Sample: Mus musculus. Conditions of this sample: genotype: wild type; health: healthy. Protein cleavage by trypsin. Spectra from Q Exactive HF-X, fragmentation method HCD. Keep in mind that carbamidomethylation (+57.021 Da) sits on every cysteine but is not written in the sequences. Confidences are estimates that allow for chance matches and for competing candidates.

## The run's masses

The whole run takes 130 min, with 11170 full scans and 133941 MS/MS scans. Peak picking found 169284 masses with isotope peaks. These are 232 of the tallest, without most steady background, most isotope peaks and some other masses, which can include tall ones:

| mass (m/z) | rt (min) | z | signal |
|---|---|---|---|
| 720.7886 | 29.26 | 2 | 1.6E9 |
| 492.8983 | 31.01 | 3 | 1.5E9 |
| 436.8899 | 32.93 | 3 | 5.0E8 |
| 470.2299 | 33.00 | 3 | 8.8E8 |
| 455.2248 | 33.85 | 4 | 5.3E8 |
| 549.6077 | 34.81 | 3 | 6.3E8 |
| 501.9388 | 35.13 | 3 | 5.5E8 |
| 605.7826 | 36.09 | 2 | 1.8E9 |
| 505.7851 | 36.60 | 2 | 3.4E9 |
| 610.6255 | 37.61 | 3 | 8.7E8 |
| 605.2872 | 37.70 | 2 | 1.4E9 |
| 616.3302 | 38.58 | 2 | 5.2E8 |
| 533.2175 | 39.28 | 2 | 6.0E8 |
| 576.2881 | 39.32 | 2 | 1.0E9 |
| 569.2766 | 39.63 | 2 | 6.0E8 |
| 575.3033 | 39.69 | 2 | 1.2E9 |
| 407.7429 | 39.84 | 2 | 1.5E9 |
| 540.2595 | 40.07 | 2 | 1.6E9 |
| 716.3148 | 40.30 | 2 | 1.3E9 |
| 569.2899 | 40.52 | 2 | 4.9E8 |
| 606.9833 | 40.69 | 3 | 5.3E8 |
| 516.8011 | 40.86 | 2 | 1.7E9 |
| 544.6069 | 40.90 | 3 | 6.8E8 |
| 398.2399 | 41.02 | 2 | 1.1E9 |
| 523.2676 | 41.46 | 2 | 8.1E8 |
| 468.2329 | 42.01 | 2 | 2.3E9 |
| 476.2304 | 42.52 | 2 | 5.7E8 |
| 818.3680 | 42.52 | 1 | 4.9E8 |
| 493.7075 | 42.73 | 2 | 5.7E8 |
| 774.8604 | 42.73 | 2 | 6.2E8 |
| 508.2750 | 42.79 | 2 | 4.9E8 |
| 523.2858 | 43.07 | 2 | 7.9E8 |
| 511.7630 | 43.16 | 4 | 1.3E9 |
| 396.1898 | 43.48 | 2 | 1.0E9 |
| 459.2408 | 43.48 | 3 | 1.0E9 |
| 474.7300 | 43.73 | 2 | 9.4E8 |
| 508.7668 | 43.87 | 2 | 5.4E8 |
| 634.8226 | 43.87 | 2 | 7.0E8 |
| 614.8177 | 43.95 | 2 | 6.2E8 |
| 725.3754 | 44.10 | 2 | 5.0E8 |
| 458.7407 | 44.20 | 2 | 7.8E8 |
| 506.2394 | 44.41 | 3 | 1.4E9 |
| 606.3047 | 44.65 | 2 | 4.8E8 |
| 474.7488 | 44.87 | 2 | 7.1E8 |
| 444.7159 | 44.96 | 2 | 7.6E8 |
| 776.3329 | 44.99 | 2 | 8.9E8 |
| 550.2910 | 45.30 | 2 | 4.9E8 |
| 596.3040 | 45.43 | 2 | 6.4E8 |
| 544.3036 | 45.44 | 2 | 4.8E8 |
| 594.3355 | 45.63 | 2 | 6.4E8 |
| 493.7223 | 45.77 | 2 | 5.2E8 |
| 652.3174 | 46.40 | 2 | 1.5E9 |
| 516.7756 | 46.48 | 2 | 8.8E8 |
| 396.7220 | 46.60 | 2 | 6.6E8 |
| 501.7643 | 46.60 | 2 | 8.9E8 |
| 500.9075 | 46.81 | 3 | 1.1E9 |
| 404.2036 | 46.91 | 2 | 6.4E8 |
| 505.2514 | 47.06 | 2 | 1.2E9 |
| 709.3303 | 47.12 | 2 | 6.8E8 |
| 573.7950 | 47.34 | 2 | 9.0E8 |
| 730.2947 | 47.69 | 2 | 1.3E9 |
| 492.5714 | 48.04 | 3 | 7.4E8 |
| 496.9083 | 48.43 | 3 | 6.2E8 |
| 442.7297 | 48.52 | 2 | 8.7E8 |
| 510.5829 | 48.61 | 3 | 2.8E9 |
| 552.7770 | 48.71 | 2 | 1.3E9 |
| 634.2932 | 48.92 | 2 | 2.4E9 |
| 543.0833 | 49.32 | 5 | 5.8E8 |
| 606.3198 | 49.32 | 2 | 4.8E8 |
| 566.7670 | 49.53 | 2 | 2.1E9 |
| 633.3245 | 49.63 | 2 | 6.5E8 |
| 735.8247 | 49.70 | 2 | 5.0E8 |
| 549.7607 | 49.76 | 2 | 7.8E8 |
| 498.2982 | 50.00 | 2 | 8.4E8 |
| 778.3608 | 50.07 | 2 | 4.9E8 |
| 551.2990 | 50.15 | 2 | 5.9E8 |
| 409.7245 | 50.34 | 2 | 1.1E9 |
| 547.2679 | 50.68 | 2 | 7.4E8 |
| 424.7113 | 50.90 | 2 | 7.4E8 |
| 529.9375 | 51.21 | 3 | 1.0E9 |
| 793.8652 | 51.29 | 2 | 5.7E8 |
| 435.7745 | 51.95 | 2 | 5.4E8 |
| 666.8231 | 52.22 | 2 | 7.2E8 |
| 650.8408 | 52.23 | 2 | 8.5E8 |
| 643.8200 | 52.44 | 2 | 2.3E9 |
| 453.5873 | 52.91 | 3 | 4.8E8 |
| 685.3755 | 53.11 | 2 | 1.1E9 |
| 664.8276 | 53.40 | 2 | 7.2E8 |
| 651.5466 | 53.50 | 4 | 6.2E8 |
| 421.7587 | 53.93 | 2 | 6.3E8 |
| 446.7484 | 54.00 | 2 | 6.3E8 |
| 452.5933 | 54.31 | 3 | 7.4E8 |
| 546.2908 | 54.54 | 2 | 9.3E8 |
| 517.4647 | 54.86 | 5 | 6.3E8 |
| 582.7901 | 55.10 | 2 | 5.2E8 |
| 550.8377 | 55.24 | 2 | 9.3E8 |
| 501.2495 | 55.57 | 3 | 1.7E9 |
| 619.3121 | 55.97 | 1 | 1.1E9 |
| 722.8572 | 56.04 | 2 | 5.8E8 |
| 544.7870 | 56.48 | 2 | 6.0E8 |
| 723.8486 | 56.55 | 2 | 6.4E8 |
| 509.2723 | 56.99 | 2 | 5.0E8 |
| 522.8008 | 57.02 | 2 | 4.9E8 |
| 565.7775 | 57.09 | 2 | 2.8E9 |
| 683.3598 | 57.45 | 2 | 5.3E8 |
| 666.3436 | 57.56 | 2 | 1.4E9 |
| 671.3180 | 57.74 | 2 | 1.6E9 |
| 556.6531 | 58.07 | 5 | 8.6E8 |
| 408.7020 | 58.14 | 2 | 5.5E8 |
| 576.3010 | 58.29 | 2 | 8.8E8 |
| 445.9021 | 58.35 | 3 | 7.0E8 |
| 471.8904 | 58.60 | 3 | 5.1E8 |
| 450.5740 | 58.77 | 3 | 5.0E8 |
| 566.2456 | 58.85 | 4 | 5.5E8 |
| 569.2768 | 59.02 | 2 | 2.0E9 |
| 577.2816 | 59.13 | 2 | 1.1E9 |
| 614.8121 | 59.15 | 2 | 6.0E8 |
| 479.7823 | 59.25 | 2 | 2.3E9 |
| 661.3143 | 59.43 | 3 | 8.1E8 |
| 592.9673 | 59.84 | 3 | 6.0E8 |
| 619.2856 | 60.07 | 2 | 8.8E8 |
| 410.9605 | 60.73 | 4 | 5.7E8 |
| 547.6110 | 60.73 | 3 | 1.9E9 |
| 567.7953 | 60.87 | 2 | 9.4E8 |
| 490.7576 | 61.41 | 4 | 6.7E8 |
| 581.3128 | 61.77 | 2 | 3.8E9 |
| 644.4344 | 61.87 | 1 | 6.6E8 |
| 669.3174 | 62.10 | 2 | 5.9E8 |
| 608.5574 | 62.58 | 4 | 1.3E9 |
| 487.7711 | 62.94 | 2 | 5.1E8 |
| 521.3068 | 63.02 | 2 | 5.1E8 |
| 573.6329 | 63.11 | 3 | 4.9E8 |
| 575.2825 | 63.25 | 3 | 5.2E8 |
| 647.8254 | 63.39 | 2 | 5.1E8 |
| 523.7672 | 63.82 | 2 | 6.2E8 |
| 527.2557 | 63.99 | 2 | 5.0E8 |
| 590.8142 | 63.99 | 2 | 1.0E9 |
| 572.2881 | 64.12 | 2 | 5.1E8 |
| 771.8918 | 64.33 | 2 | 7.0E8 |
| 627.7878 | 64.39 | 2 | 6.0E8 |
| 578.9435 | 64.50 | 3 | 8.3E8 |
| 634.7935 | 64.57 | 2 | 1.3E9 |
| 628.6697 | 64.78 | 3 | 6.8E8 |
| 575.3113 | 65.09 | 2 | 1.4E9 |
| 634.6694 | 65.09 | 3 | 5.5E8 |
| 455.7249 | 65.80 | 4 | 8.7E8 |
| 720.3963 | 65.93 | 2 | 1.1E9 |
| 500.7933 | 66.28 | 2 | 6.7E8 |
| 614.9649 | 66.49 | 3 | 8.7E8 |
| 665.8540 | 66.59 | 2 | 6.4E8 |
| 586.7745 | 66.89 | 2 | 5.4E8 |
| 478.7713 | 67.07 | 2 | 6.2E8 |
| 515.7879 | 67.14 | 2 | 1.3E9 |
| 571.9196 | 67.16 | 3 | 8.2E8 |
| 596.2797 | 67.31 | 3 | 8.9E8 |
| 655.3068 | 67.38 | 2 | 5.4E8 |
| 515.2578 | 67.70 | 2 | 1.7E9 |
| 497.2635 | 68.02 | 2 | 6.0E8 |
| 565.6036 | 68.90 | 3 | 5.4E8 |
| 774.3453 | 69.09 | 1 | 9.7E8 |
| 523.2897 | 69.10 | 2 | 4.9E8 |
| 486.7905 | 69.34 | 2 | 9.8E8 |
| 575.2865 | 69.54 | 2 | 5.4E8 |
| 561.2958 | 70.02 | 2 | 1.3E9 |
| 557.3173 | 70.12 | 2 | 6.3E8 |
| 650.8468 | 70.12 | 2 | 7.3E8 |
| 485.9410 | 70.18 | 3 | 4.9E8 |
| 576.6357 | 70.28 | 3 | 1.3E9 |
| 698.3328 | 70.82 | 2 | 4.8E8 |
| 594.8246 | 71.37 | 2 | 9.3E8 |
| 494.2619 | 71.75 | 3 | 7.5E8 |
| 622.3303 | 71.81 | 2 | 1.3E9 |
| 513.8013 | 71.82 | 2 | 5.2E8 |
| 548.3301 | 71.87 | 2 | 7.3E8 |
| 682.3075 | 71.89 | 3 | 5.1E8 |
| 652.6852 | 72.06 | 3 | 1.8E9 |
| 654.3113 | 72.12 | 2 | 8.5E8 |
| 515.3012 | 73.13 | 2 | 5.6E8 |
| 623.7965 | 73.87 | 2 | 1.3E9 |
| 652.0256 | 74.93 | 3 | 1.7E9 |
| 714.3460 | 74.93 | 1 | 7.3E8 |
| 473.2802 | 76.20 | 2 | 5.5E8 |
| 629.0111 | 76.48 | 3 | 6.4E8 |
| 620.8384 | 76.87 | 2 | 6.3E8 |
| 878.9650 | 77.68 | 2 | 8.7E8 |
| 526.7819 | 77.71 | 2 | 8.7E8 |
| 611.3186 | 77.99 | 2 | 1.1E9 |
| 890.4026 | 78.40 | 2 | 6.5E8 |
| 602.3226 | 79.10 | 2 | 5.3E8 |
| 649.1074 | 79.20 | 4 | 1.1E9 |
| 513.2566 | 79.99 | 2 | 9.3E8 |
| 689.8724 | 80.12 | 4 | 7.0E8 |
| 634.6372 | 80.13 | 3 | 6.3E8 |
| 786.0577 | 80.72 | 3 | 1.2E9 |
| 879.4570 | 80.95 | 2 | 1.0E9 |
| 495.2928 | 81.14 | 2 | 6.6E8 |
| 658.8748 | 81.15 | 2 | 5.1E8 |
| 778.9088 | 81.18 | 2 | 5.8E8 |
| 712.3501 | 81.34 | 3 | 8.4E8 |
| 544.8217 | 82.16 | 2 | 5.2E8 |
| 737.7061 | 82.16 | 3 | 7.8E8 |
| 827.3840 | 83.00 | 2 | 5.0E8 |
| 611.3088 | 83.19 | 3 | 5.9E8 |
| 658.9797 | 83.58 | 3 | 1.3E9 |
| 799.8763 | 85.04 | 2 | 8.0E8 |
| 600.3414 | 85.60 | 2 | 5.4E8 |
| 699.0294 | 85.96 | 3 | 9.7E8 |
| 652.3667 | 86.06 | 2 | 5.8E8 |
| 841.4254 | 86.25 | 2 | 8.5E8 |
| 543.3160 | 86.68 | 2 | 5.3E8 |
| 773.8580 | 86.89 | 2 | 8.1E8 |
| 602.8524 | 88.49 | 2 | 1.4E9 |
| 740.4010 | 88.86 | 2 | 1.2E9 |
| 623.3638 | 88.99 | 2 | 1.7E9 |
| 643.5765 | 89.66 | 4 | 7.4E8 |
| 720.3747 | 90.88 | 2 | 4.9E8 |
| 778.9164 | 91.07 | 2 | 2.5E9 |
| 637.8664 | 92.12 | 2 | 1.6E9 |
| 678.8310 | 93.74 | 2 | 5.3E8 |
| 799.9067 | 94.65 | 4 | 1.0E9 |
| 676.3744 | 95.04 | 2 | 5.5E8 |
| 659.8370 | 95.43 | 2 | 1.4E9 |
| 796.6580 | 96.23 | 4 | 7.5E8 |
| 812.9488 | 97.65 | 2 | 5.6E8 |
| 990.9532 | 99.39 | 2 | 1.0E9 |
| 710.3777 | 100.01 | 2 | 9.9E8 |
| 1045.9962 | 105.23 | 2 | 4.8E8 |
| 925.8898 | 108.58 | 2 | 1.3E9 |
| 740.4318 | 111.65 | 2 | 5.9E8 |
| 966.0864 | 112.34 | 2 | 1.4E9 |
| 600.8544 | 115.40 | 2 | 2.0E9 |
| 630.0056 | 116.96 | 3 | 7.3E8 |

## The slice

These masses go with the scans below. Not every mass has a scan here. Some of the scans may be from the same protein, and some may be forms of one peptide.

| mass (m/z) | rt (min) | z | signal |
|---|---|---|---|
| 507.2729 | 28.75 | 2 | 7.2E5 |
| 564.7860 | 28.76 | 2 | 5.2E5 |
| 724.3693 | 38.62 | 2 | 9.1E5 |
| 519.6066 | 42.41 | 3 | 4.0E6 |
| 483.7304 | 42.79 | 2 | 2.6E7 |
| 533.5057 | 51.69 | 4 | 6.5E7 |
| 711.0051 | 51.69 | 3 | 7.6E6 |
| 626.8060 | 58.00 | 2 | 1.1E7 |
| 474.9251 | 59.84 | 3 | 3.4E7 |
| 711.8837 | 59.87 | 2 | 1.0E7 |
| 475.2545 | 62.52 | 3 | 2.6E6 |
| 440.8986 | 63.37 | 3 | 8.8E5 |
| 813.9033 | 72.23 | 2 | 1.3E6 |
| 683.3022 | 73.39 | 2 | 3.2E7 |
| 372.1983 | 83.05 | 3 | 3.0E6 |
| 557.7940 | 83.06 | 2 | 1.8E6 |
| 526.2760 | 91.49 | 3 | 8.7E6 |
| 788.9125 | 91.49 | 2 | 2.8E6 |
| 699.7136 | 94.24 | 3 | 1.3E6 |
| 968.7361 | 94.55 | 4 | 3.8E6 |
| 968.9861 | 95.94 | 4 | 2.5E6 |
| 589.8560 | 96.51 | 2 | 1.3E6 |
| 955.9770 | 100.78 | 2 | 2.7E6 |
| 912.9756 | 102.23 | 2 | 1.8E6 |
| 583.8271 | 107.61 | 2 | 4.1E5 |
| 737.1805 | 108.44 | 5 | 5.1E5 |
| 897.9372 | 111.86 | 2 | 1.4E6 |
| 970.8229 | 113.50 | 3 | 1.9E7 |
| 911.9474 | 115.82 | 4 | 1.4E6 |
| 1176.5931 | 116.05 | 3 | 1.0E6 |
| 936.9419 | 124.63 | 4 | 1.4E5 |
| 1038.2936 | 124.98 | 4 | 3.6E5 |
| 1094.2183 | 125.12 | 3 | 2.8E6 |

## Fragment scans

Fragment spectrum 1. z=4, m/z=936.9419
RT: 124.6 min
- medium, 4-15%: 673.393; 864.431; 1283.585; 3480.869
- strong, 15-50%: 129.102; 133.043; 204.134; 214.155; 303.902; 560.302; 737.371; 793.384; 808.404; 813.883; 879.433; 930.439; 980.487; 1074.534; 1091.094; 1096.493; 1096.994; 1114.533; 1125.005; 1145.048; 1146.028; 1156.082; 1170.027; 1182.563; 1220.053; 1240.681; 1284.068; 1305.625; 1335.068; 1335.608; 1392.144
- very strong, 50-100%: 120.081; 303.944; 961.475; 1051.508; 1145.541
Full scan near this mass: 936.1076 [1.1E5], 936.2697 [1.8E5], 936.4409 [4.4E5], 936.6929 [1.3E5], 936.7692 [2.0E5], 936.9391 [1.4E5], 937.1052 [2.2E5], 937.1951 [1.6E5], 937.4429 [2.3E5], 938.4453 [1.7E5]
Annotated peaks:
- y2, 204.13
- y5, 560.30
- y6, 673.39
- y8, 961.48
- y11, 1305.63
- b19(2+), 1096.49
- b20(2+), 1170.03
- y1-18, 129.10
- imm F, 120.08
- imm C(cam), 133.04
- b19(2+) M+1, 1096.99
Match: IDAGDRFLEALGFSWHDTCFVCAICQINLEGK via the M+2 peak 60% / something unlisted 40%
From: PDZ and LIM domain protein 7 (Pdlim7, Q3TJD7), if the peptide is right

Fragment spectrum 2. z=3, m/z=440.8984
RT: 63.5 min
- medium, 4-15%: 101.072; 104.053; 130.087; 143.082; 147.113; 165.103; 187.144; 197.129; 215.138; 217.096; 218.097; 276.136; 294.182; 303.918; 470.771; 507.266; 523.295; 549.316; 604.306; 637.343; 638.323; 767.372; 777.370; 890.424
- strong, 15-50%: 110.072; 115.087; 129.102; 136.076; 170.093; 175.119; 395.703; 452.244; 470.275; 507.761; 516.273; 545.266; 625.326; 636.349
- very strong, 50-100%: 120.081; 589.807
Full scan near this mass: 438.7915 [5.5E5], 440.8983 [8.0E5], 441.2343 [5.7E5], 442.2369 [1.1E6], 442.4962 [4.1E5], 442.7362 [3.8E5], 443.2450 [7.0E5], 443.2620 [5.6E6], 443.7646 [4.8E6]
Annotated peaks:
- y1, 175.12
- y7, 890.42
- y10(2+), 604.31
- imm F, 120.08
Match: IGFLN[Deamidated]DKVEER 35% / something unlisted 65%
From: 7-methylguanosine phosphate-specific 5'-nucleotidase (Nt5c3b, Q3UFY7), if the peptide is right

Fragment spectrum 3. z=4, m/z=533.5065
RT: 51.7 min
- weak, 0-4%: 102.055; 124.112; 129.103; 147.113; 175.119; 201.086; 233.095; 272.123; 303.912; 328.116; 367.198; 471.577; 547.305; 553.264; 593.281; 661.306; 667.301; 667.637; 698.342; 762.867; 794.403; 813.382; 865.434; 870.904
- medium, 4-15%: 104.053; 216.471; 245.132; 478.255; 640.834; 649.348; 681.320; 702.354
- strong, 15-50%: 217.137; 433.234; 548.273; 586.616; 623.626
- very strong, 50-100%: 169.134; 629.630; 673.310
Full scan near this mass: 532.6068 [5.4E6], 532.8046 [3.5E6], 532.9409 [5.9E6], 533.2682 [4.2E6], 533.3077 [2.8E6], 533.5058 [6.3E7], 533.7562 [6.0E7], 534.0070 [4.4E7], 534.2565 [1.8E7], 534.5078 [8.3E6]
Annotated peaks:
- y1, 175.12
- y7, 702.35
- y9(2+), 478.26
- y11(2+), 649.35
- y11(3+), 433.23
- y12(3+), 471.58
- y15(3+), 586.62
- y16(3+), 629.63
- y17(3+), 673.31
- b2, 245.13
- y10-18(2+), 547.31
- y11-17(2+), 640.83
- y12-17(2+), 698.34
- y13-17(2+), 762.87
- y15-17(2+), 870.90
- a2, 217.14
- imm E, 102.06
- imm M, 104.05
Match: LMEDTEDWRPRPGTGQSR 99%
From: PDZ and LIM domain protein 7 (Pdlim7, Q3TJD7)

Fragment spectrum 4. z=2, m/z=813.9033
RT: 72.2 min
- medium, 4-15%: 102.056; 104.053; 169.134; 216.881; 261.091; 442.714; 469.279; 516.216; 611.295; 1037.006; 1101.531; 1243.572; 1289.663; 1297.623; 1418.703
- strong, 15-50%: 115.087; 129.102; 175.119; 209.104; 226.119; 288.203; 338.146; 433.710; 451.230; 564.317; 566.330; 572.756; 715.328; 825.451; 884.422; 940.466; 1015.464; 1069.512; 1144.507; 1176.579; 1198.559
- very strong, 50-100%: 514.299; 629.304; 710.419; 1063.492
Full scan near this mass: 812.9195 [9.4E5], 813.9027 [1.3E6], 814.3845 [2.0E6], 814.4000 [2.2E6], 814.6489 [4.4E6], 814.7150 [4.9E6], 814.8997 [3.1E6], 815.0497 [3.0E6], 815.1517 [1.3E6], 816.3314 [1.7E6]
Annotated peaks:
- y9, 1063.49
- y10, 1176.58
- y11, 1289.66
- y12, 1418.70
- b2, 209.10
- b3, 338.15
- b4, 451.23
- b5, 564.32
- y1-18, 129.10
- imm E, 102.06
Match: AHEILPELVCCSAK 90%
From: T-complex protein 1 subunit theta (Cct8, P42932)

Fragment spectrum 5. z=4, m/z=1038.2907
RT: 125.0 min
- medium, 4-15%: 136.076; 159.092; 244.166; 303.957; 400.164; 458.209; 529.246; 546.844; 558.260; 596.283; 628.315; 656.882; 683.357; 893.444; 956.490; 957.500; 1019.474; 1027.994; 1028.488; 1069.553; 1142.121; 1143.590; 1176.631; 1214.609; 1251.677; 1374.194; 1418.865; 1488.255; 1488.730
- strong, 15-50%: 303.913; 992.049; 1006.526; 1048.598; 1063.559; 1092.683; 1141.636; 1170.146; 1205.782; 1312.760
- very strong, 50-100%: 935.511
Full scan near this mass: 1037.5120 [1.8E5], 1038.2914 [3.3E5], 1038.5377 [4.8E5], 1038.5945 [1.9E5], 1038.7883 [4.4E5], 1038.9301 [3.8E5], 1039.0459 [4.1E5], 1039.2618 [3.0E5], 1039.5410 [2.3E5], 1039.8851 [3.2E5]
Annotated peaks:
- y11, 1312.76
- y11(2+), 656.88
- y16(2+), 935.51
- y17(2+), 992.05
- y18(2+), 1048.60
- y19(2+), 1141.64
- y20(2+), 1170.15
- y21(2+), 1251.68
- b3, 400.16
- b5, 596.28
- b8, 893.44
- b9, 1006.53
- b10, 1063.56
- b11, 1176.63
- b18(2+), 1027.99
- b18-17(2+), 1019.47
- internal PTIMD, 558.26
- imm Y, 136.08
- imm W, 159.09
- b18(2+) M+1, 1028.49
Match: DFHPVPSIIGINNDEYGWILPTIMDPAQKIEEITRK 90%
From: Pyrethroid hydrolase Ces2e (Ces2e, Q8BK48)

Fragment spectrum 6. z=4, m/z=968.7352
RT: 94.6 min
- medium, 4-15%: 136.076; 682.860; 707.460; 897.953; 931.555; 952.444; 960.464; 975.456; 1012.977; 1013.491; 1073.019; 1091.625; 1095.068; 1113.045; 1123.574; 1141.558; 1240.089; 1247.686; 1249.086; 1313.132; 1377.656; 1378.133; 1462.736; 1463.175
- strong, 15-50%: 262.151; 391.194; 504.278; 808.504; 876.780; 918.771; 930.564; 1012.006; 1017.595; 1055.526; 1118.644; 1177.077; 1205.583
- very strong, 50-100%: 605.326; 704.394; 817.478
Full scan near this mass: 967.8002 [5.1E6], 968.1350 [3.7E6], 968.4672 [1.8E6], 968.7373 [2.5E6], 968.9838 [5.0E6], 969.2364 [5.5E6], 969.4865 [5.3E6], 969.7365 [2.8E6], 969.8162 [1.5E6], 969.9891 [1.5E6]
Annotated peaks:
- y2, 262.15
- y3, 391.19
- y4, 504.28
- y5, 605.33
- y6, 704.39
- y7, 817.48
- y8, 930.56
- y9, 1017.60
- y10, 1118.64
- y11, 1247.69
- b6, 707.46
- b7, 808.50
- b10, 1091.63
- b13(2+), 682.86
- b18(2+), 1012.01
- b19(2+), 1055.53
- b20(2+), 1113.05
- b21(2+), 1141.56
- b22(2+), 1177.08
- b23(2+), 1205.58
- b24(2+), 1249.09
- b25(2+), 1313.13
- b26(2+), 1377.66
- b26(3+), 918.77
- b27(3+), 952.44
- b24-18(2+), 1240.09
- b28-17(2+), 1463.18
- imm Y, 136.08
Match: LRIPQVTPADSGEYVCHVSN[Deamidated]GAGSQETSLIVTIESR 98%
From: Basement membrane-specific heparan sulfate proteoglycan core protein (Hspg2, E9PZ16)

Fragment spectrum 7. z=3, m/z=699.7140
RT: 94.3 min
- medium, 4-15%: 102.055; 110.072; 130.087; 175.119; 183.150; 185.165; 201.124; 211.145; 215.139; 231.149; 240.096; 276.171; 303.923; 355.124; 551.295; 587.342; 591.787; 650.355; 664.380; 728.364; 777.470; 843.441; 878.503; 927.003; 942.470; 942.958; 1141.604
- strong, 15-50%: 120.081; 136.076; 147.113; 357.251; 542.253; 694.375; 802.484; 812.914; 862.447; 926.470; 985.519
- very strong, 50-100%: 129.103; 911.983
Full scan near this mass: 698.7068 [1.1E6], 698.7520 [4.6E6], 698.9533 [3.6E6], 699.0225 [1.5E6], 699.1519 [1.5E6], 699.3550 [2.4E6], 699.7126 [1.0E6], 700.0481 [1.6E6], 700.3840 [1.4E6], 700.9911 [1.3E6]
Annotated peaks:
- y1, 147.11
- y7, 802.48
- b9(2+), 542.25
- b10(2+), 591.79
- y1-18, 129.10
- y1-17, 130.09
- y2-17, 201.12
- imm E, 102.06
- imm H, 110.07
- imm F, 120.08
Match: FAVHHFSQEVLPIFLNAK 60% / something unlisted 40%
From: Aspartate--tRNA ligase, mitochondrial (Dars2, Q8BIP0), if the peptide is right

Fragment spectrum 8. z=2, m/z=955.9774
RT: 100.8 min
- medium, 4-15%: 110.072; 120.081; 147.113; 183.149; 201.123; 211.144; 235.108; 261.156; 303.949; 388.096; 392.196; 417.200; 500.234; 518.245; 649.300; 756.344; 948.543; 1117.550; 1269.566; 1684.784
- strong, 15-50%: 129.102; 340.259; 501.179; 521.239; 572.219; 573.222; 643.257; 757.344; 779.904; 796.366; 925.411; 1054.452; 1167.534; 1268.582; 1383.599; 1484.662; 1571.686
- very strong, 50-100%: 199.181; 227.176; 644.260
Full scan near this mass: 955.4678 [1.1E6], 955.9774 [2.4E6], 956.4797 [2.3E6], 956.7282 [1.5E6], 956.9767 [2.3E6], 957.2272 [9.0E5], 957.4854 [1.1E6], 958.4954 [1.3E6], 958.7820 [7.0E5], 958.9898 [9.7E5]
Annotated peaks:
- y1, 147.11
- y2, 261.16
- y3, 392.20
- y4, 521.24
- y5, 649.30
- y6, 796.37
- y7, 925.41
- y8, 1054.45
- y9, 1167.53
- y10, 1268.58
- y11, 1383.60
- y12, 1484.66
- y13, 1571.69
- y14, 1684.78
- b2, 227.18
- b3, 340.26
- y1-18, 129.10
- a2, 199.18
- internal LS, 201.12
- internal LSTD, 417.20
- imm F, 120.08
Match: LILSTDTLEEFQEMNK 99%
From: Ubiquinol-cytochrome c reductase complex assembly factor 2 (Uqcc2, Q9CQY6)

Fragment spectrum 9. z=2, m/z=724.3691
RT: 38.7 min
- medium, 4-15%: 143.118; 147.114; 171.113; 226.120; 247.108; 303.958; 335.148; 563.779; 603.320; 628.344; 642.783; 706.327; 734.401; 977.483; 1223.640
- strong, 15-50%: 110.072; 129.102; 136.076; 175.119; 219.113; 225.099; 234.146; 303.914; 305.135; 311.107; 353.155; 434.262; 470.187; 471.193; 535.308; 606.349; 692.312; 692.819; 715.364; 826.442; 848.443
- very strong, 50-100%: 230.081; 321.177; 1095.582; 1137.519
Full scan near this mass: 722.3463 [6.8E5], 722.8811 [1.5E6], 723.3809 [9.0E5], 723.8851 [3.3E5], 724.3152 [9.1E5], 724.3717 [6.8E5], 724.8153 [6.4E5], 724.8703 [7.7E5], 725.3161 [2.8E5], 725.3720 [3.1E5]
Annotated peaks:
- y1, 175.12
- y5, 628.34
- y7, 826.44
- y10, 1095.58
- y11, 1223.64
- b2, 225.10
- b3, 353.16
- y11-18(2+), 603.32
- b3-18, 335.15
- prec-18(2+), 715.36
- imm H, 110.07
Match: HSQPATPTPLQN[Deamidated]R 70% / HSQPATPTPLQ[Deamidated]NR 10% / something unlisted 20%
From: PDZ and LIM domain protein 7 (Pdlim7, Q3TJD7)

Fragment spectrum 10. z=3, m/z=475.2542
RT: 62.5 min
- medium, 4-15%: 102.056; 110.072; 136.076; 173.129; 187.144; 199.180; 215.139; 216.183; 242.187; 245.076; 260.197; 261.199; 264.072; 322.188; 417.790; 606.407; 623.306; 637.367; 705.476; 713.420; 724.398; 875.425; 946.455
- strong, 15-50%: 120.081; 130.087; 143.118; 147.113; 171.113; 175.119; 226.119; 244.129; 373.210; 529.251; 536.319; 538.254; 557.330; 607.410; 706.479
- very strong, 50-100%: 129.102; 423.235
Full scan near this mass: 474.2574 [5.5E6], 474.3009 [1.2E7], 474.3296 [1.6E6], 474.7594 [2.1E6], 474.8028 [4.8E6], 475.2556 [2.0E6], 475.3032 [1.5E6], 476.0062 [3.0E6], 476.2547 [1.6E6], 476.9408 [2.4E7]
Annotated peaks:
- y1, 175.12
- y2, 322.19
- y3, 423.24
- y4, 536.32
- y5, 637.37
- y6, 724.40
- b2, 242.19
- imm E, 102.06
- imm F, 120.08
Match: IKN[Deamidated]EVDSTLTFR 85% / IKNEVDSTLTFR via the M+1 peak 5%
From: Succinate dehydrogenase [ubiquinone] iron-sulfur subunit, mitochondrial (Sdhb, Q9CQA3)

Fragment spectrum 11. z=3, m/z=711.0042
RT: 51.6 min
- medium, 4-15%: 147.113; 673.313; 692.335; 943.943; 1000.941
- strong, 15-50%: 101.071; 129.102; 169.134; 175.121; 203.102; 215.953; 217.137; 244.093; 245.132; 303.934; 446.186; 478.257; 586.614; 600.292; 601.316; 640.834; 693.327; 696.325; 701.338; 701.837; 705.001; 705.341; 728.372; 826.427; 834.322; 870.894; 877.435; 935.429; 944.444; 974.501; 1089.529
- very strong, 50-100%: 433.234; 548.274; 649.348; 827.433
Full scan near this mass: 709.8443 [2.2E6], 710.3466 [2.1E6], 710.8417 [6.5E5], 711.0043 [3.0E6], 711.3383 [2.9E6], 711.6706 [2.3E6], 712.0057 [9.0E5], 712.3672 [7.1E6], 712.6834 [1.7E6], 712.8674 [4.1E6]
Same neutral mass as scan 3, in a different charge state and at about the same time. Recurring here: scan 3's b2, y1, y9(2+), y11(2+), y15(3+) and y17(3+).
Annotated peaks:
- y1, 175.12
- y5, 548.27
- y9(2+), 478.26
- y11(2+), 649.35
- y15(3+), 586.61
- y16(2+), 943.94
- y17(3+), 673.31
- b2, 245.13
- b7, 834.32
- b16(2+), 935.43
- y11-17(2+), 640.83
- y17-17(2+), 1000.94
- a2, 217.14
- prec-18(3+), 705.00
- imm Q, 101.07
- prec-18(3+) M+1, 705.34
- y16(2+) M+1, 944.44
Match: LMEDTEDWRPRPGTGQSR 90%
From: PDZ and LIM domain protein 7 (Pdlim7, Q3TJD7)

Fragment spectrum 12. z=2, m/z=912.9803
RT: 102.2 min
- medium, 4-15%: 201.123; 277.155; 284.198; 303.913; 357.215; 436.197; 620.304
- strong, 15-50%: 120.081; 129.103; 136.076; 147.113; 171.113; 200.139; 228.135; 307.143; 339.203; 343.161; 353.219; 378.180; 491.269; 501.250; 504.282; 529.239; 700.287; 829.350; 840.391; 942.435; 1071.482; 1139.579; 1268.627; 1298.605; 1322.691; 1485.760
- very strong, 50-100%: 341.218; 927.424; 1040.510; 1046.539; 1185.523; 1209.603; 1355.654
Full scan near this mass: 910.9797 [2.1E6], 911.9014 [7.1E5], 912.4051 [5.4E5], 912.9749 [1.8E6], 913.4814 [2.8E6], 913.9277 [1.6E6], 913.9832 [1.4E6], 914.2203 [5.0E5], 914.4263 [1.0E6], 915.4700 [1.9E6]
Annotated peaks:
- y1, 147.11
- y2, 307.14
- y3, 378.18
- y4, 491.27
- y5, 620.30
- y7, 840.39
- y8, 927.42
- y9, 1040.51
- y10, 1139.58
- y11, 1268.63
- y12, 1355.65
- b2, 171.11
- b3, 284.20
- y1-18, 129.10
- b4-18, 353.22
- internal GLSV, 357.22
- imm Y, 136.08
Match: IGLSVSEVISGYEIACK 90%
From: T-complex protein 1 subunit theta (Cct8, P42932)
Likely interfering peptide: LDNWLNELETYCTR (2+, m/z 913.92): b3 343.16, y3 436.20, b4 529.24, y6 829.35, y7 942.44, y8 1071.48, y9 1185.52, y10 1298.61

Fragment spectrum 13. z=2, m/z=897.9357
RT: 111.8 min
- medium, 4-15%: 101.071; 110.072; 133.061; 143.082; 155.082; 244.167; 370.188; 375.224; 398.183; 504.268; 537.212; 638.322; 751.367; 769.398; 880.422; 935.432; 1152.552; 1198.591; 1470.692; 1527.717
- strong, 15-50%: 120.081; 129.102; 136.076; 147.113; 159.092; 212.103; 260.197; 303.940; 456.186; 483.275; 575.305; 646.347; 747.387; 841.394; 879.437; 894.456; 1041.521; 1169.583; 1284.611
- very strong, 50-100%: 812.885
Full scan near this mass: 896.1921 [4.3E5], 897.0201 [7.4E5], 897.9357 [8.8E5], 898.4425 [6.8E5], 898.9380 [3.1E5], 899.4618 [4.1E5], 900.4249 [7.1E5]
Annotated peaks: none
Match: not identified

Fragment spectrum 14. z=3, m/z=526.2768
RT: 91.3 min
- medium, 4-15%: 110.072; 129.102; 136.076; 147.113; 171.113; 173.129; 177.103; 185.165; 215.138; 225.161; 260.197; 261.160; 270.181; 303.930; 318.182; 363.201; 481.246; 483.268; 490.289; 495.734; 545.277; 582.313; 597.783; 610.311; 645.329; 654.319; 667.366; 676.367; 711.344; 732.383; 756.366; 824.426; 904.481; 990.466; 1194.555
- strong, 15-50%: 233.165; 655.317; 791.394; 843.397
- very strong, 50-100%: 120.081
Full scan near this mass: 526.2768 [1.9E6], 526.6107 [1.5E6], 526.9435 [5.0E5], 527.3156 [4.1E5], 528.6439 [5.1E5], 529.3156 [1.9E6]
Annotated peaks:
- y1, 147.11
- y4, 483.27
- y6, 655.32
- y7, 756.37
- y8, 843.40
- y9, 990.47
- y9(2+), 495.73
- y11, 1194.56
- y11(2+), 597.78
- y12(2+), 654.32
- b2, 171.11
- b3, 270.18
- y1-18, 129.10
- internal LGF, 318.18
- imm H, 110.07
- imm F, 120.08
Match: LGVLGFFSTGDQHAK 99%
From: Pyrethroid hydrolase Ces2e (Ces2e, Q8BK48)

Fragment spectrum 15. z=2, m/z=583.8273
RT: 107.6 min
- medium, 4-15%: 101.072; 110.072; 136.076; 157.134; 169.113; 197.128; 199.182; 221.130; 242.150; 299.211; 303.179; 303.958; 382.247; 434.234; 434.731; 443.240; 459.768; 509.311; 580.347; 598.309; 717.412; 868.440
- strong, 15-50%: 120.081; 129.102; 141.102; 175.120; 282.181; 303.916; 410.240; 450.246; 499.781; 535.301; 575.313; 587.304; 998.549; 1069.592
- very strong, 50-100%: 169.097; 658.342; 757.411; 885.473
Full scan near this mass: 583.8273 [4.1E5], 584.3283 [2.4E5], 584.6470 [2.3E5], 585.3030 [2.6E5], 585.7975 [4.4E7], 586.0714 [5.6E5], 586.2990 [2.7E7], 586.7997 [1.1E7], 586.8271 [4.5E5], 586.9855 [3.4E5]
Annotated peaks:
- y1, 175.12
- y2, 303.18
- y3, 450.25
- y4, 587.30
- y5, 658.34
- y6, 757.41
- y7, 885.47
- y7(2+), 443.24
- y8, 998.55
- y8(2+), 499.78
- y9, 1069.59
- y9(2+), 535.30
- b2, 169.10
- b3, 282.18
- b4, 410.24
- b5, 509.31
- b6, 580.35
- b7, 717.41
- y7-17, 868.44
- y7-17(2+), 434.73
- a2, 141.10
- a4, 382.25
- prec-17(2+), 575.31
- internal LQ, 242.15
- imm Q, 101.07
- imm H, 110.07
- imm F, 120.08
Match: PALQVAHFQR 99%
From: Pyrethroid hydrolase Ces2e (Ces2e, Q8BK48) (or a close relative)

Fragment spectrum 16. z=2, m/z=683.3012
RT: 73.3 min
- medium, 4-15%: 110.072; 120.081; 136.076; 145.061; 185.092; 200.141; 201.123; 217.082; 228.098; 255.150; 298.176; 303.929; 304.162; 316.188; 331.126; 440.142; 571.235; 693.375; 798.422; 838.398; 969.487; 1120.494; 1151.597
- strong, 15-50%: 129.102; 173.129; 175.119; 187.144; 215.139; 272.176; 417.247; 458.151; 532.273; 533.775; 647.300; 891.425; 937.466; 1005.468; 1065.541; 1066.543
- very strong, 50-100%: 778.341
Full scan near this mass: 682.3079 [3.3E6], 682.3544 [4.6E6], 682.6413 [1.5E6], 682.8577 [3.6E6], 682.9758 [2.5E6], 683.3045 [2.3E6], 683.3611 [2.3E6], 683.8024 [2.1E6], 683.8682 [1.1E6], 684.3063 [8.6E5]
Annotated peaks:
- y1, 175.12
- y2, 304.16
- y3, 417.25
- y4, 532.27
- y5, 647.30
- y6, 778.34
- y7, 891.43
- y8, 1005.47
- y9, 1120.49
- b2, 145.06
- b3-18, 228.10
- b5-17, 458.15
- b6-17, 571.24
- internal TD, 217.08
- internal TDN, 331.13
Match: GSTDNLMDDIER 99%
From: T-complex protein 1 subunit theta (Cct8, P42932)

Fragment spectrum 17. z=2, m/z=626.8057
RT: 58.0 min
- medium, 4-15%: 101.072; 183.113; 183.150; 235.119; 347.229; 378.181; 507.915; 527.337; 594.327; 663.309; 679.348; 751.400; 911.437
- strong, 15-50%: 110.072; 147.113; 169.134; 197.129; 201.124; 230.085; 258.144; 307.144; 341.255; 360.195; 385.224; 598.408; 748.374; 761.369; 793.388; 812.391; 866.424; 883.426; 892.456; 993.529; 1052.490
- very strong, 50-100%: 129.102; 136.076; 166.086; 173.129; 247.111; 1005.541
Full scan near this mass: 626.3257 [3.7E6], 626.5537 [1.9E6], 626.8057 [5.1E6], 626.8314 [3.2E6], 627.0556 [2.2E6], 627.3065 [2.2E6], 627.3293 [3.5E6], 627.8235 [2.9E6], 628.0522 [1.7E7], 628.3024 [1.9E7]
Annotated peaks:
- y1, 147.11
- y3, 347.23
- y7, 866.42
- y9, 1052.49
- b2, 201.12
- b3, 258.14
- y1-18, 129.10
- b2-18, 183.11
- a2, 173.13
Match: SLGEENFETVK 99%
From: Matrilin-2 (Matn2, O08746)
Likely interfering peptide: VM[Oxidation]LVNSMNTVK (2+, m/z 626.33): b2 247.11, b3 360.20, y6 679.35, y7 793.39, y8 892.46, y9 1005.54

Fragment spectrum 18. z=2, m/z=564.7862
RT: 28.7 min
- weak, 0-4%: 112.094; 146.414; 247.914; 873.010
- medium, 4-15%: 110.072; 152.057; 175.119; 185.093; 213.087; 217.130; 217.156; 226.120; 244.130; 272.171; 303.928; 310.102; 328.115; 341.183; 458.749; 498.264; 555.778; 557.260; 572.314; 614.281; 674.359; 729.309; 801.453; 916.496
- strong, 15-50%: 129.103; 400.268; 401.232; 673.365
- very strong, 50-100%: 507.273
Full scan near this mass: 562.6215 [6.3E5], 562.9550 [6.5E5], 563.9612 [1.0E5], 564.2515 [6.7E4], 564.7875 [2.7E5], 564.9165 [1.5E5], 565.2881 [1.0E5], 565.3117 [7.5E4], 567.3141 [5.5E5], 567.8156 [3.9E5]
Annotated peaks:
- y1, 175.12
- y2, 272.17
- y3, 400.27
- y5, 572.31
- y6, 673.37
- y7, 801.45
- y7(2+), 401.23
- y8, 916.50
- y8(2+), 458.75
- y9(2+), 507.27
- b2, 213.09
- b3, 328.12
- b5, 557.26
- b6, 614.28
- b7, 729.31
- y4-17, 498.26
- b3-18, 310.10
- a2, 185.09
- prec-18(2+), 555.78
- internal DK, 244.13
- internal PDK, 341.18
Match: DPDKTGDKPR 99%
From: Succinate dehydrogenase [ubiquinone] iron-sulfur subunit, mitochondrial (Sdhb, Q9CQA3)

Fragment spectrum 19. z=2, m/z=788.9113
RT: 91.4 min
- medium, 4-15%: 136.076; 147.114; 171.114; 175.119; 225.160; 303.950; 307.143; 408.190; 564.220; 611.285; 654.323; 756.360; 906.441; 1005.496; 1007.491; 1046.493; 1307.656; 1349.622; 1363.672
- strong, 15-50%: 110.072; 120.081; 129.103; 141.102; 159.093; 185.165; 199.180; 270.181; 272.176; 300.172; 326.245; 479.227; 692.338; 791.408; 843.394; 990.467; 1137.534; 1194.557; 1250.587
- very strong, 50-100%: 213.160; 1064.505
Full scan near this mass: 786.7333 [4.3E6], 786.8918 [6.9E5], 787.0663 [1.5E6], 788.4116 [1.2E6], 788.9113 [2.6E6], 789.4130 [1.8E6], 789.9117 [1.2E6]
The same neutral mass as scan 14, in a different charge state and at about the same time. The peaks in common include scan 14's b2, b3, y1, y7, y8, y9, y11 and y12(2+).
Annotated peaks:
- y1, 147.11
- y7, 756.36
- y8, 843.39
- y9, 990.47
- y10, 1137.53
- y11, 1194.56
- y12, 1307.66
- y12(2+), 654.32
- b2, 171.11
- b3, 270.18
- y1-18, 129.10
- imm H, 110.07
- imm F, 120.08
Match: LGVLGFFSTGDQHAK 99%
From: Pyrethroid hydrolase Ces2e (Ces2e, Q8BK48)
Likely interfering peptide: LVIWGTDVNVATCK (2+, m/z 788.41): b2 213.16, y2 307.14, b3 326.25, y3 408.19, y4 479.23, y6 692.34, y7 791.41, y8 906.44, y9 1007.49, y10 1064.51, y11 1250.59, y12 1363.67

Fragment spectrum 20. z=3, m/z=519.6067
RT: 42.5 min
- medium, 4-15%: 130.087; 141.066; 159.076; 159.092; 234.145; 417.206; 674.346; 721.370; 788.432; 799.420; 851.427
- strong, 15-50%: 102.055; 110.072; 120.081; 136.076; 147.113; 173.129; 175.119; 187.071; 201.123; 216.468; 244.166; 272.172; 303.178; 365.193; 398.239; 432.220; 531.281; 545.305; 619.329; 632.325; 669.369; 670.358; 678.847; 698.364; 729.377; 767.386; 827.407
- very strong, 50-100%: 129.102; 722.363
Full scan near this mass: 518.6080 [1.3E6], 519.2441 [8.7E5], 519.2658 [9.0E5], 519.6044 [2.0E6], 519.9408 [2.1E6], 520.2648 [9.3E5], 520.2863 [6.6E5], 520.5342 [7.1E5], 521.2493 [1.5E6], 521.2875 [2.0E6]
Annotated peaks:
- y1, 175.12
- y2, 303.18
- y3, 432.22
- y4, 545.31
- y5, 674.35
- y11(2+), 678.85
- y12(2+), 722.36
- b2, 201.12
- a2, 173.13
- imm E, 102.06
Match: LSQRPTAEELEQR 99%
From: Phosphatase and actin regulator 4 (Phactr4, Q501J7) (or a close relative)
Likely interfering peptide: MLREPAEPTASEPK (3+, m/z 519.26): y1 147.11, y2 244.17, y5 531.28, y6 632.33, b6 698.36, y7 729.38, b7 827.41

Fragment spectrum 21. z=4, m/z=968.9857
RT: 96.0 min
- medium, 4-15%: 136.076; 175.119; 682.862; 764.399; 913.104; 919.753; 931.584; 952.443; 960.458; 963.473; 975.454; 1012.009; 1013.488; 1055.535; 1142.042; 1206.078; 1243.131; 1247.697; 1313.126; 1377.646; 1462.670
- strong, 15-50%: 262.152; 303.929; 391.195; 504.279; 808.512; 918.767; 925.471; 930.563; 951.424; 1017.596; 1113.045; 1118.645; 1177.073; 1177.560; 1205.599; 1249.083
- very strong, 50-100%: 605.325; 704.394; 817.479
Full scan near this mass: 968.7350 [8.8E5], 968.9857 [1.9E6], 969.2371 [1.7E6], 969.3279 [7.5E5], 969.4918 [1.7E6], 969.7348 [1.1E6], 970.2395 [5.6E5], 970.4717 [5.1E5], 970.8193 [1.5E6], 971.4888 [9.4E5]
Annotated peaks:
- y1, 175.12
- y2, 262.15
- y3, 391.20
- y4, 504.28
- y5, 605.33
- y6, 704.39
- y7, 817.48
- y8, 930.56
- y9, 1017.60
- y10, 1118.65
- y11, 1247.70
- y18(2+), 925.47
- b7, 808.51
- b13(2+), 682.86
- b14(2+), 764.40
- b18(2+), 1012.01
- b19(2+), 1055.54
- b20(2+), 1113.05
- b22(2+), 1177.07
- b24(2+), 1249.08
- b25(2+), 1313.13
- b26(2+), 1377.65
- b26(3+), 918.77
- b27(3+), 952.44
- b28-18(2+), 1462.67
- imm Y, 136.08
Match: LRIPQVTPADSGEYVCHVSN[Deamidated]GAGSQETSLIVTIESR via the M+1 peak 90%
From: Basement membrane-specific heparan sulfate proteoglycan core protein (Hspg2, E9PZ16)

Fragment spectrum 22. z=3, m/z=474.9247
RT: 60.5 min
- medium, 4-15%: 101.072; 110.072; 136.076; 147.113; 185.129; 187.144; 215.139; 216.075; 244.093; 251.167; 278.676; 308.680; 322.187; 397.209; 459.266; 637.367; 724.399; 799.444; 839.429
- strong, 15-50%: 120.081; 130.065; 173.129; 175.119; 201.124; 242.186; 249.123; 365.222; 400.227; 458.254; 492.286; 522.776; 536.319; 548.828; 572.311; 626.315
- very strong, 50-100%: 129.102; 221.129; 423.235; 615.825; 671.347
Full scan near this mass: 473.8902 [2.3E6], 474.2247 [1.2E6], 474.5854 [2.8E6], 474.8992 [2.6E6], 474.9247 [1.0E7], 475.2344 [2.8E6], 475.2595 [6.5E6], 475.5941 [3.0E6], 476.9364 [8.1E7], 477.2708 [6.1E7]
Relative to scan 10, this peptide measures about 0.99 Da lighter. Recurring here: that scan's b2, y1, y2, y3, y4, y5 and y6.
Annotated peaks:
- y1, 175.12
- y2, 322.19
- y3, 423.24
- y4, 536.32
- y5, 637.37
- y6, 724.40
- y7, 839.43
- b2, 242.19
- b11-18(2+), 615.83
- imm F, 120.08
Match: IKNEVDSTLTFR 99%
From: Succinate dehydrogenase [ubiquinone] iron-sulfur subunit, mitochondrial (Sdhb, Q9CQA3)

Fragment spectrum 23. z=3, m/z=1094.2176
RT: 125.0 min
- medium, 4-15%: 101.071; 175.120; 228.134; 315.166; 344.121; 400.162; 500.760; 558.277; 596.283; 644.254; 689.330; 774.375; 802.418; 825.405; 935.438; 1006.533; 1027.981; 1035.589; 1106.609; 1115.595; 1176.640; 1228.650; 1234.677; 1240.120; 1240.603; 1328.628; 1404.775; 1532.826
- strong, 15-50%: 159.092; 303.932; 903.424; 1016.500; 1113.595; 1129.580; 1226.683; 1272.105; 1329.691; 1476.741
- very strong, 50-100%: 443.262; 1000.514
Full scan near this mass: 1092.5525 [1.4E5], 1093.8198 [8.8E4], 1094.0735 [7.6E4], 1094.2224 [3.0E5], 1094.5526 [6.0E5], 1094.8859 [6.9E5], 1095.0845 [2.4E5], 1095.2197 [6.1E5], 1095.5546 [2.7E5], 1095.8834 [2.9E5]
Against scan 5, this peptide measures about 869.50 Da lighter. Recurring here: that scan's b3, b5, b9, b11 and b18(2+). Moved by the same mass, divided by the ion's charge: that scan's y11 to 443.26 (y4 here), y16(2+) to 500.76 (y9(2+) here).
Annotated peaks:
- y4, 443.26
- y6, 689.33
- y7, 802.42
- y9, 1000.51
- y9(2+), 500.76
- y10, 1113.60
- y11, 1226.68
- b3, 400.16
- b5, 596.28
- b9, 1006.53
- b11, 1176.64
- b18(2+), 1027.98
- b22(2+), 1240.12
- internal NND, 344.12
- imm Q, 101.07
- imm W, 159.09
Match: DFHPVPSIIGINNDEYGWILPTIMDPAQK 90%
From: Pyrethroid hydrolase Ces2e (Ces2e, Q8BK48)
Likely interfering peptide: VQSGLDLFTVLLEQNDLER (2+, m/z 1095.07): y1 175.12, b2 228.13, b3 315.17, y6 774.38, y8 1016.50, y9 1129.58, y10 1228.65

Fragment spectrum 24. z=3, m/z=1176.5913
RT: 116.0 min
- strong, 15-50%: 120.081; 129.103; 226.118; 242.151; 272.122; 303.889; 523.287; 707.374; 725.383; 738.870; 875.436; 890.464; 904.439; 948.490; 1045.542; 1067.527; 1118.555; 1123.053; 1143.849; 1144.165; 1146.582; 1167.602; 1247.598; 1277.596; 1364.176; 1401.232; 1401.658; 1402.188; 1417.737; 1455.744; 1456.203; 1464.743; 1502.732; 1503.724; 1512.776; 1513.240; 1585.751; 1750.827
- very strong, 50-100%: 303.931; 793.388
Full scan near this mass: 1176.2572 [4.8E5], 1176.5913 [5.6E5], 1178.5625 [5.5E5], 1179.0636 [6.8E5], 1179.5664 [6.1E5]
Annotated peaks:
- y7, 948.49
- y8, 1045.54
- y9, 1146.58
- y12, 1417.74
- y1-18, 129.10
Match: IESSSPSLAN[Deamidated]GHTLDLNCLVASLTPHTITWYK via the M+1 peak 50% / IESSSPSLANGHTLDLN[Deamidated]CLVASLTPHTITWYK via the M+1 peak 10% / something unlisted 40%
From: Basement membrane-specific heparan sulfate proteoglycan core protein (Hspg2, E9PZ16), if the peptide is right

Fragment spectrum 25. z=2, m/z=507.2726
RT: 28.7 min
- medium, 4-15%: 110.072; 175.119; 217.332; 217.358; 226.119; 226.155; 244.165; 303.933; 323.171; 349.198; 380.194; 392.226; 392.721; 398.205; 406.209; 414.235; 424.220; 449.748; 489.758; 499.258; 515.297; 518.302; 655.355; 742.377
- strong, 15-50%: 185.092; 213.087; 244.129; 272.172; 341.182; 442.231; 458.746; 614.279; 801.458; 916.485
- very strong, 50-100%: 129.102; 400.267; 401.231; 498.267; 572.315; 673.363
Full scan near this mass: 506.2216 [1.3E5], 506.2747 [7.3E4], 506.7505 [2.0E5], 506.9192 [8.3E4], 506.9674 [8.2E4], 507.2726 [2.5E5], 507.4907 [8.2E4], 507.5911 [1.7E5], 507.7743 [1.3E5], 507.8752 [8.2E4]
Relative to scan 18, this peptide measures about 115.03 Da lighter. The two peak together, so the shorter may have broken off the longer in the ion source. The peaks in common include that scan's y2, y3, y5, y6, y7, y7(2+), y8 and y8(2+). Moved by the same mass: scan 18's b3 to 213.09 (b2 here), b5 to 442.23 (b4 here), b7 to 614.28 (b6 here).
Annotated peaks:
- y1, 175.12
- y2, 272.17
- y3, 400.27
- y4, 515.30
- y5, 572.32
- y6, 673.36
- y7, 801.46
- y7(2+), 401.23
- y8, 916.49
- y8(2+), 458.75
- b2, 213.09
- b3, 341.18
- b4, 442.23
- b6, 614.28
- b7, 742.38
- y6-18, 655.36
- y7-18(2+), 392.23
- y7-17(2+), 392.72
- b3-18, 323.17
- b4-18, 424.22
- a2, 185.09
- a4, 414.24
- prec-18(2+), 498.27
- internal KP, 226.16
- internal DK, 244.13
- internal GDKP, 398.21
Match: PDKTGDKPR 99%
From: Succinate dehydrogenase [ubiquinone] iron-sulfur subunit, mitochondrial (Sdhb, Q9CQA3)

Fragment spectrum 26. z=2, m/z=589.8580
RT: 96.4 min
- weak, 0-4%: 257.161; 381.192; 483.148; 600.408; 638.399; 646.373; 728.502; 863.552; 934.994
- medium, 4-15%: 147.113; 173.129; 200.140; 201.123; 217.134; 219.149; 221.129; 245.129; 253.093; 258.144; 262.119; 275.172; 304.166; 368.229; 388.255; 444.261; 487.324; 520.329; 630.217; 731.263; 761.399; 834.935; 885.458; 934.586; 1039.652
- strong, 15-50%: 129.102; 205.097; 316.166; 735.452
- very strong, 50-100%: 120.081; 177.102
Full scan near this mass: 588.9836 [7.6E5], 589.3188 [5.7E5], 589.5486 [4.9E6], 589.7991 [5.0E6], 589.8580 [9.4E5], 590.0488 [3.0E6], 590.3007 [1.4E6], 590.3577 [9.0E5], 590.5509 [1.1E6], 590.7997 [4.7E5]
Annotated peaks:
- y6, 638.40
- y7, 735.45
- y7(2+), 368.23
- y8, 863.55
- y9, 934.59
- b2, 245.13
- b3, 316.17
- b4, 444.26
- a2, 217.13
- imm F, 120.08
Match: PFAKPPVGPLR 70% / something unlisted 30%
From: Pyrethroid hydrolase Ces2e (Ces2e, Q8BK48) (or a close relative), if the peptide is right

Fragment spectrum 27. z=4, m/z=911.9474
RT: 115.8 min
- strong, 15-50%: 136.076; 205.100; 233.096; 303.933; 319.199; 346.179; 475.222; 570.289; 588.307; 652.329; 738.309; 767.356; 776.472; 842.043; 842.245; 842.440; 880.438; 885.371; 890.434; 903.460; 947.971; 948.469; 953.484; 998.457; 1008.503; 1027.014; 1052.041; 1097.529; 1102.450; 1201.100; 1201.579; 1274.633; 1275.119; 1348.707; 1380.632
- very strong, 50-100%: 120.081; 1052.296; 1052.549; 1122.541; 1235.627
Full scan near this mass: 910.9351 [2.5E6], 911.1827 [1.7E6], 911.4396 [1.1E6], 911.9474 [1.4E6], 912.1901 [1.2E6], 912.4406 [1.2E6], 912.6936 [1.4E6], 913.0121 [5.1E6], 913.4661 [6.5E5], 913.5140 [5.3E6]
Annotated peaks:
- y7, 890.43
- y11, 1380.63
- y16(2+), 953.48
- y17(2+), 1027.01
- y20(2+), 1201.10
- y21(2+), 1274.63
- b7, 738.31
- b8, 885.37
- b9, 998.46
- b10, 1097.53
- imm F, 120.08
- imm Y, 136.08
Match: ADHGDEIFLVFGYQFGNIKLPYTEEEEQLSR 90%
From: Pyrethroid hydrolase Ces2e (Ces2e, Q8BK48)
Likely interfering peptide: TMLELLNQLDGFEATK (2+, m/z 911.97): b2 233.10, y3 319.20, b3 346.18, b4 475.22, b5 588.31, y6 652.33, y7 767.36, y8 880.44, y9 1008.50, y10 1122.54, y11 1235.63, y12 1348.71

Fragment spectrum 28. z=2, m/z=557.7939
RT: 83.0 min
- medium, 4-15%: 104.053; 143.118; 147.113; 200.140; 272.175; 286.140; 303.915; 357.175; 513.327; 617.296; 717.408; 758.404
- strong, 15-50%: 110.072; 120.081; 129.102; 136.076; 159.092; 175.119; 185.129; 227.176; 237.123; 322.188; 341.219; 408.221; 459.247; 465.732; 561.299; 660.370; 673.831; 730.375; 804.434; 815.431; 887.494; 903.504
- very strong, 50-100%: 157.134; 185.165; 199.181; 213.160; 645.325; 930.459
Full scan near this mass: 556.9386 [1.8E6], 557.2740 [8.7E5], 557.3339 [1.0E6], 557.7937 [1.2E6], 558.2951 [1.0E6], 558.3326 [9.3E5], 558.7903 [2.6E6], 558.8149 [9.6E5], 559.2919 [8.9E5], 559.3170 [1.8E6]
Annotated peaks:
- y1, 175.12
- y2, 322.19
- y3, 459.25
- y4, 645.33
- y5, 758.40
- y6, 815.43
- y6(2+), 408.22
- y7, 930.46
- y7(2+), 465.73
- b2, 185.13
- b4, 357.18
- a2, 157.13
- internal LDG, 286.14
- imm H, 110.07
- imm F, 120.08
- imm W, 159.09
Match: ALDGLWHFR 99%
From: Beta-glucuronidase (Gusb, P12265)
Likely interfering peptide: LINLVGESLR (2+, m/z 557.34): b2 227.18, b3 341.22, y5 561.30, y6 660.37, y8 887.49

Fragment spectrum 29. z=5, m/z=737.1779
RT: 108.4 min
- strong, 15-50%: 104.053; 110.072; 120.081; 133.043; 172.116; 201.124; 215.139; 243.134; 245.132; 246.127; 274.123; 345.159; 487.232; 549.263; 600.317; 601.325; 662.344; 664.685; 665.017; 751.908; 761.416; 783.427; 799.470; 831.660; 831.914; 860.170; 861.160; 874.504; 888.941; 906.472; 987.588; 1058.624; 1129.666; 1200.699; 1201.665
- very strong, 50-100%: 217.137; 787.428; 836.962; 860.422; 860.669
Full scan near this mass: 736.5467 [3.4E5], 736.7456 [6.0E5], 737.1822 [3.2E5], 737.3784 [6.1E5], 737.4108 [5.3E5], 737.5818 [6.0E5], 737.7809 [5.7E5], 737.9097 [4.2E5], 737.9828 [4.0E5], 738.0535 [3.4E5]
Annotated peaks:
- y9(2+), 601.33
- y12(2+), 751.91
- y13(2+), 787.43
- y14(2+), 836.96
- b2, 243.13
- a2, 215.14
- imm H, 110.07
- imm C(cam), 133.04
Match: IESSSPSLANGHTLDLNCLVASLTPHTITWYKR 60% / something unlisted 40%
From: Basement membrane-specific heparan sulfate proteoglycan core protein (Hspg2, E9PZ16), if the peptide is right
Likely interfering peptide: CLAAALIVLTESGR (2+, m/z 737.41): b2 274.12, b3 345.16, b5 487.23, y5 549.26, b6 600.32, y6 662.34, y7 761.42, y8 874.50, y9 987.59, y10 1058.62, y12 1200.70

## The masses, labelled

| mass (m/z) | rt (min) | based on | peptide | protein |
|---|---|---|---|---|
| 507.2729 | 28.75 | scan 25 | PDKTGDKPR | Sdhb |
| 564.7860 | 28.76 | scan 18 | DPDKTGDKPR | Sdhb |
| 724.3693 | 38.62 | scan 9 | HSQPATPTPLQN[Deamidated]R (site uncertain) | Pdlim7 |
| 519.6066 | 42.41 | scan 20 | LSQRPTAEELEQR | Phactr4 (or a close relative) |
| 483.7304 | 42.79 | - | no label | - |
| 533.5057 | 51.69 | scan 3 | LMEDTEDWRPRPGTGQSR | Pdlim7 |
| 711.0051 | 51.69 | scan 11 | LMEDTEDWRPRPGTGQSR | Pdlim7 |
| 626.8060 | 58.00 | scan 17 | SLGEENFETVK | Matn2 |
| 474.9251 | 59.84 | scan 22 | IKNEVDSTLTFR | Sdhb |
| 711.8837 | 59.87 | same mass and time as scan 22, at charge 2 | IKNEVDSTLTFR | Sdhb |
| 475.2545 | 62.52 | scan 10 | IKN[Deamidated]EVDSTLTFR | Sdhb |
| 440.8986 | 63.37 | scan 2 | IGFLN[Deamidated]DKVEER (only a guess) | Nt5c3b, if the peptide is right |
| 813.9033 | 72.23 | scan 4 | AHEILPELVCCSAK | Cct8 |
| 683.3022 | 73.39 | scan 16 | GSTDNLMDDIER | Cct8 |
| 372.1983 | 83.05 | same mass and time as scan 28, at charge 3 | ALDGLWHFR | Gusb |
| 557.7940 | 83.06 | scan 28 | ALDGLWHFR | Gusb |
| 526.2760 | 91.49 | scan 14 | LGVLGFFSTGDQHAK | Ces2e |
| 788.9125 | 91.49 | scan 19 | LGVLGFFSTGDQHAK | Ces2e |
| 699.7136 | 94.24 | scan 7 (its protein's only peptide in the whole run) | FAVHHFSQEVLPIFLNAK (uncertain) | Dars2, if the peptide is right (rests on one peptide) |
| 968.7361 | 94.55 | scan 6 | LRIPQVTPADSGEYVCHVSN[Deamidated]GAGSQETSLIVTIESR | Hspg2 |
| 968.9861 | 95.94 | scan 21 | LRIPQVTPADSGEYVCHVSN[Deamidated]GAGSQETSLIVTIESR via the M+1 peak | Hspg2 |
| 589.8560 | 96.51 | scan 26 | PFAKPPVGPLR (uncertain) | Ces2e (or a close relative), if the peptide is right |
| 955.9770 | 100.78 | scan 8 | LILSTDTLEEFQEMNK | Uqcc2 |
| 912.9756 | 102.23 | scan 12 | IGLSVSEVISGYEIACK | Cct8 |
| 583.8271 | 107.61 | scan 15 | PALQVAHFQR | Ces2e (or a close relative) |
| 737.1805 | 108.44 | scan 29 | IESSSPSLANGHTLDLNCLVASLTPHTITWYKR (uncertain) | Hspg2, if the peptide is right |
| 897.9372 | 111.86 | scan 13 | no label | - |
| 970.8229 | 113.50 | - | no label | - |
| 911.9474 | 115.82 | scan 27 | ADHGDEIFLVFGYQFGNIKLPYTEEEEQLSR | Ces2e |
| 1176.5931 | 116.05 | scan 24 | IESSSPSLAN[Deamidated]GHTLDLNCLVASLTPHTITWYK via the M+1 peak (only a guess) | Hspg2, if the peptide is right |
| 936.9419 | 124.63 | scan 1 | IDAGDRFLEALGFSWHDTCFVCAICQINLEGK via the M+2 peak (uncertain) | Pdlim7, if the peptide is right |
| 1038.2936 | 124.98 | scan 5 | DFHPVPSIIGINNDEYGWILPTIMDPAQKIEEITRK | Ces2e |
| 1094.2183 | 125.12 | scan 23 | DFHPVPSIIGINNDEYGWILPTIMDPAQK | Ces2e |

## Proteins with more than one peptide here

- Scans 3, 9 and 11: 2 peptides of PDZ and LIM domain protein 7 (Pdlim7, Q3TJD7). These scans cover residues 148-165 and 246-258 of its 457 residues. Scan 1 may belong here too.
- Scans 4, 12 and 16: 3 peptides of T-complex protein 1 subunit theta (Cct8, P42932). These scans cover residues 121-137, 139-152 and 379-390 of its 548 residues.
- Scans 5, 14, 15, 19, 23 and 27: 5 peptides of Pyrethroid hydrolase Ces2e (Ces2e, Q8BK48). These scans cover residues 179-193, 331-366, 419-428 and 455-485 of its 559 residues. 1 of the peptides could also come from a close relative. Scan 26 may belong here too.
- Scans 10, 18, 22 and 25: 3 peptides of Succinate dehydrogenase [ubiquinone] iron-sulfur subunit, mitochondrial (Sdhb, Q9CQA3). These scans cover residues 50-59 and 81-92 of its 282 residues.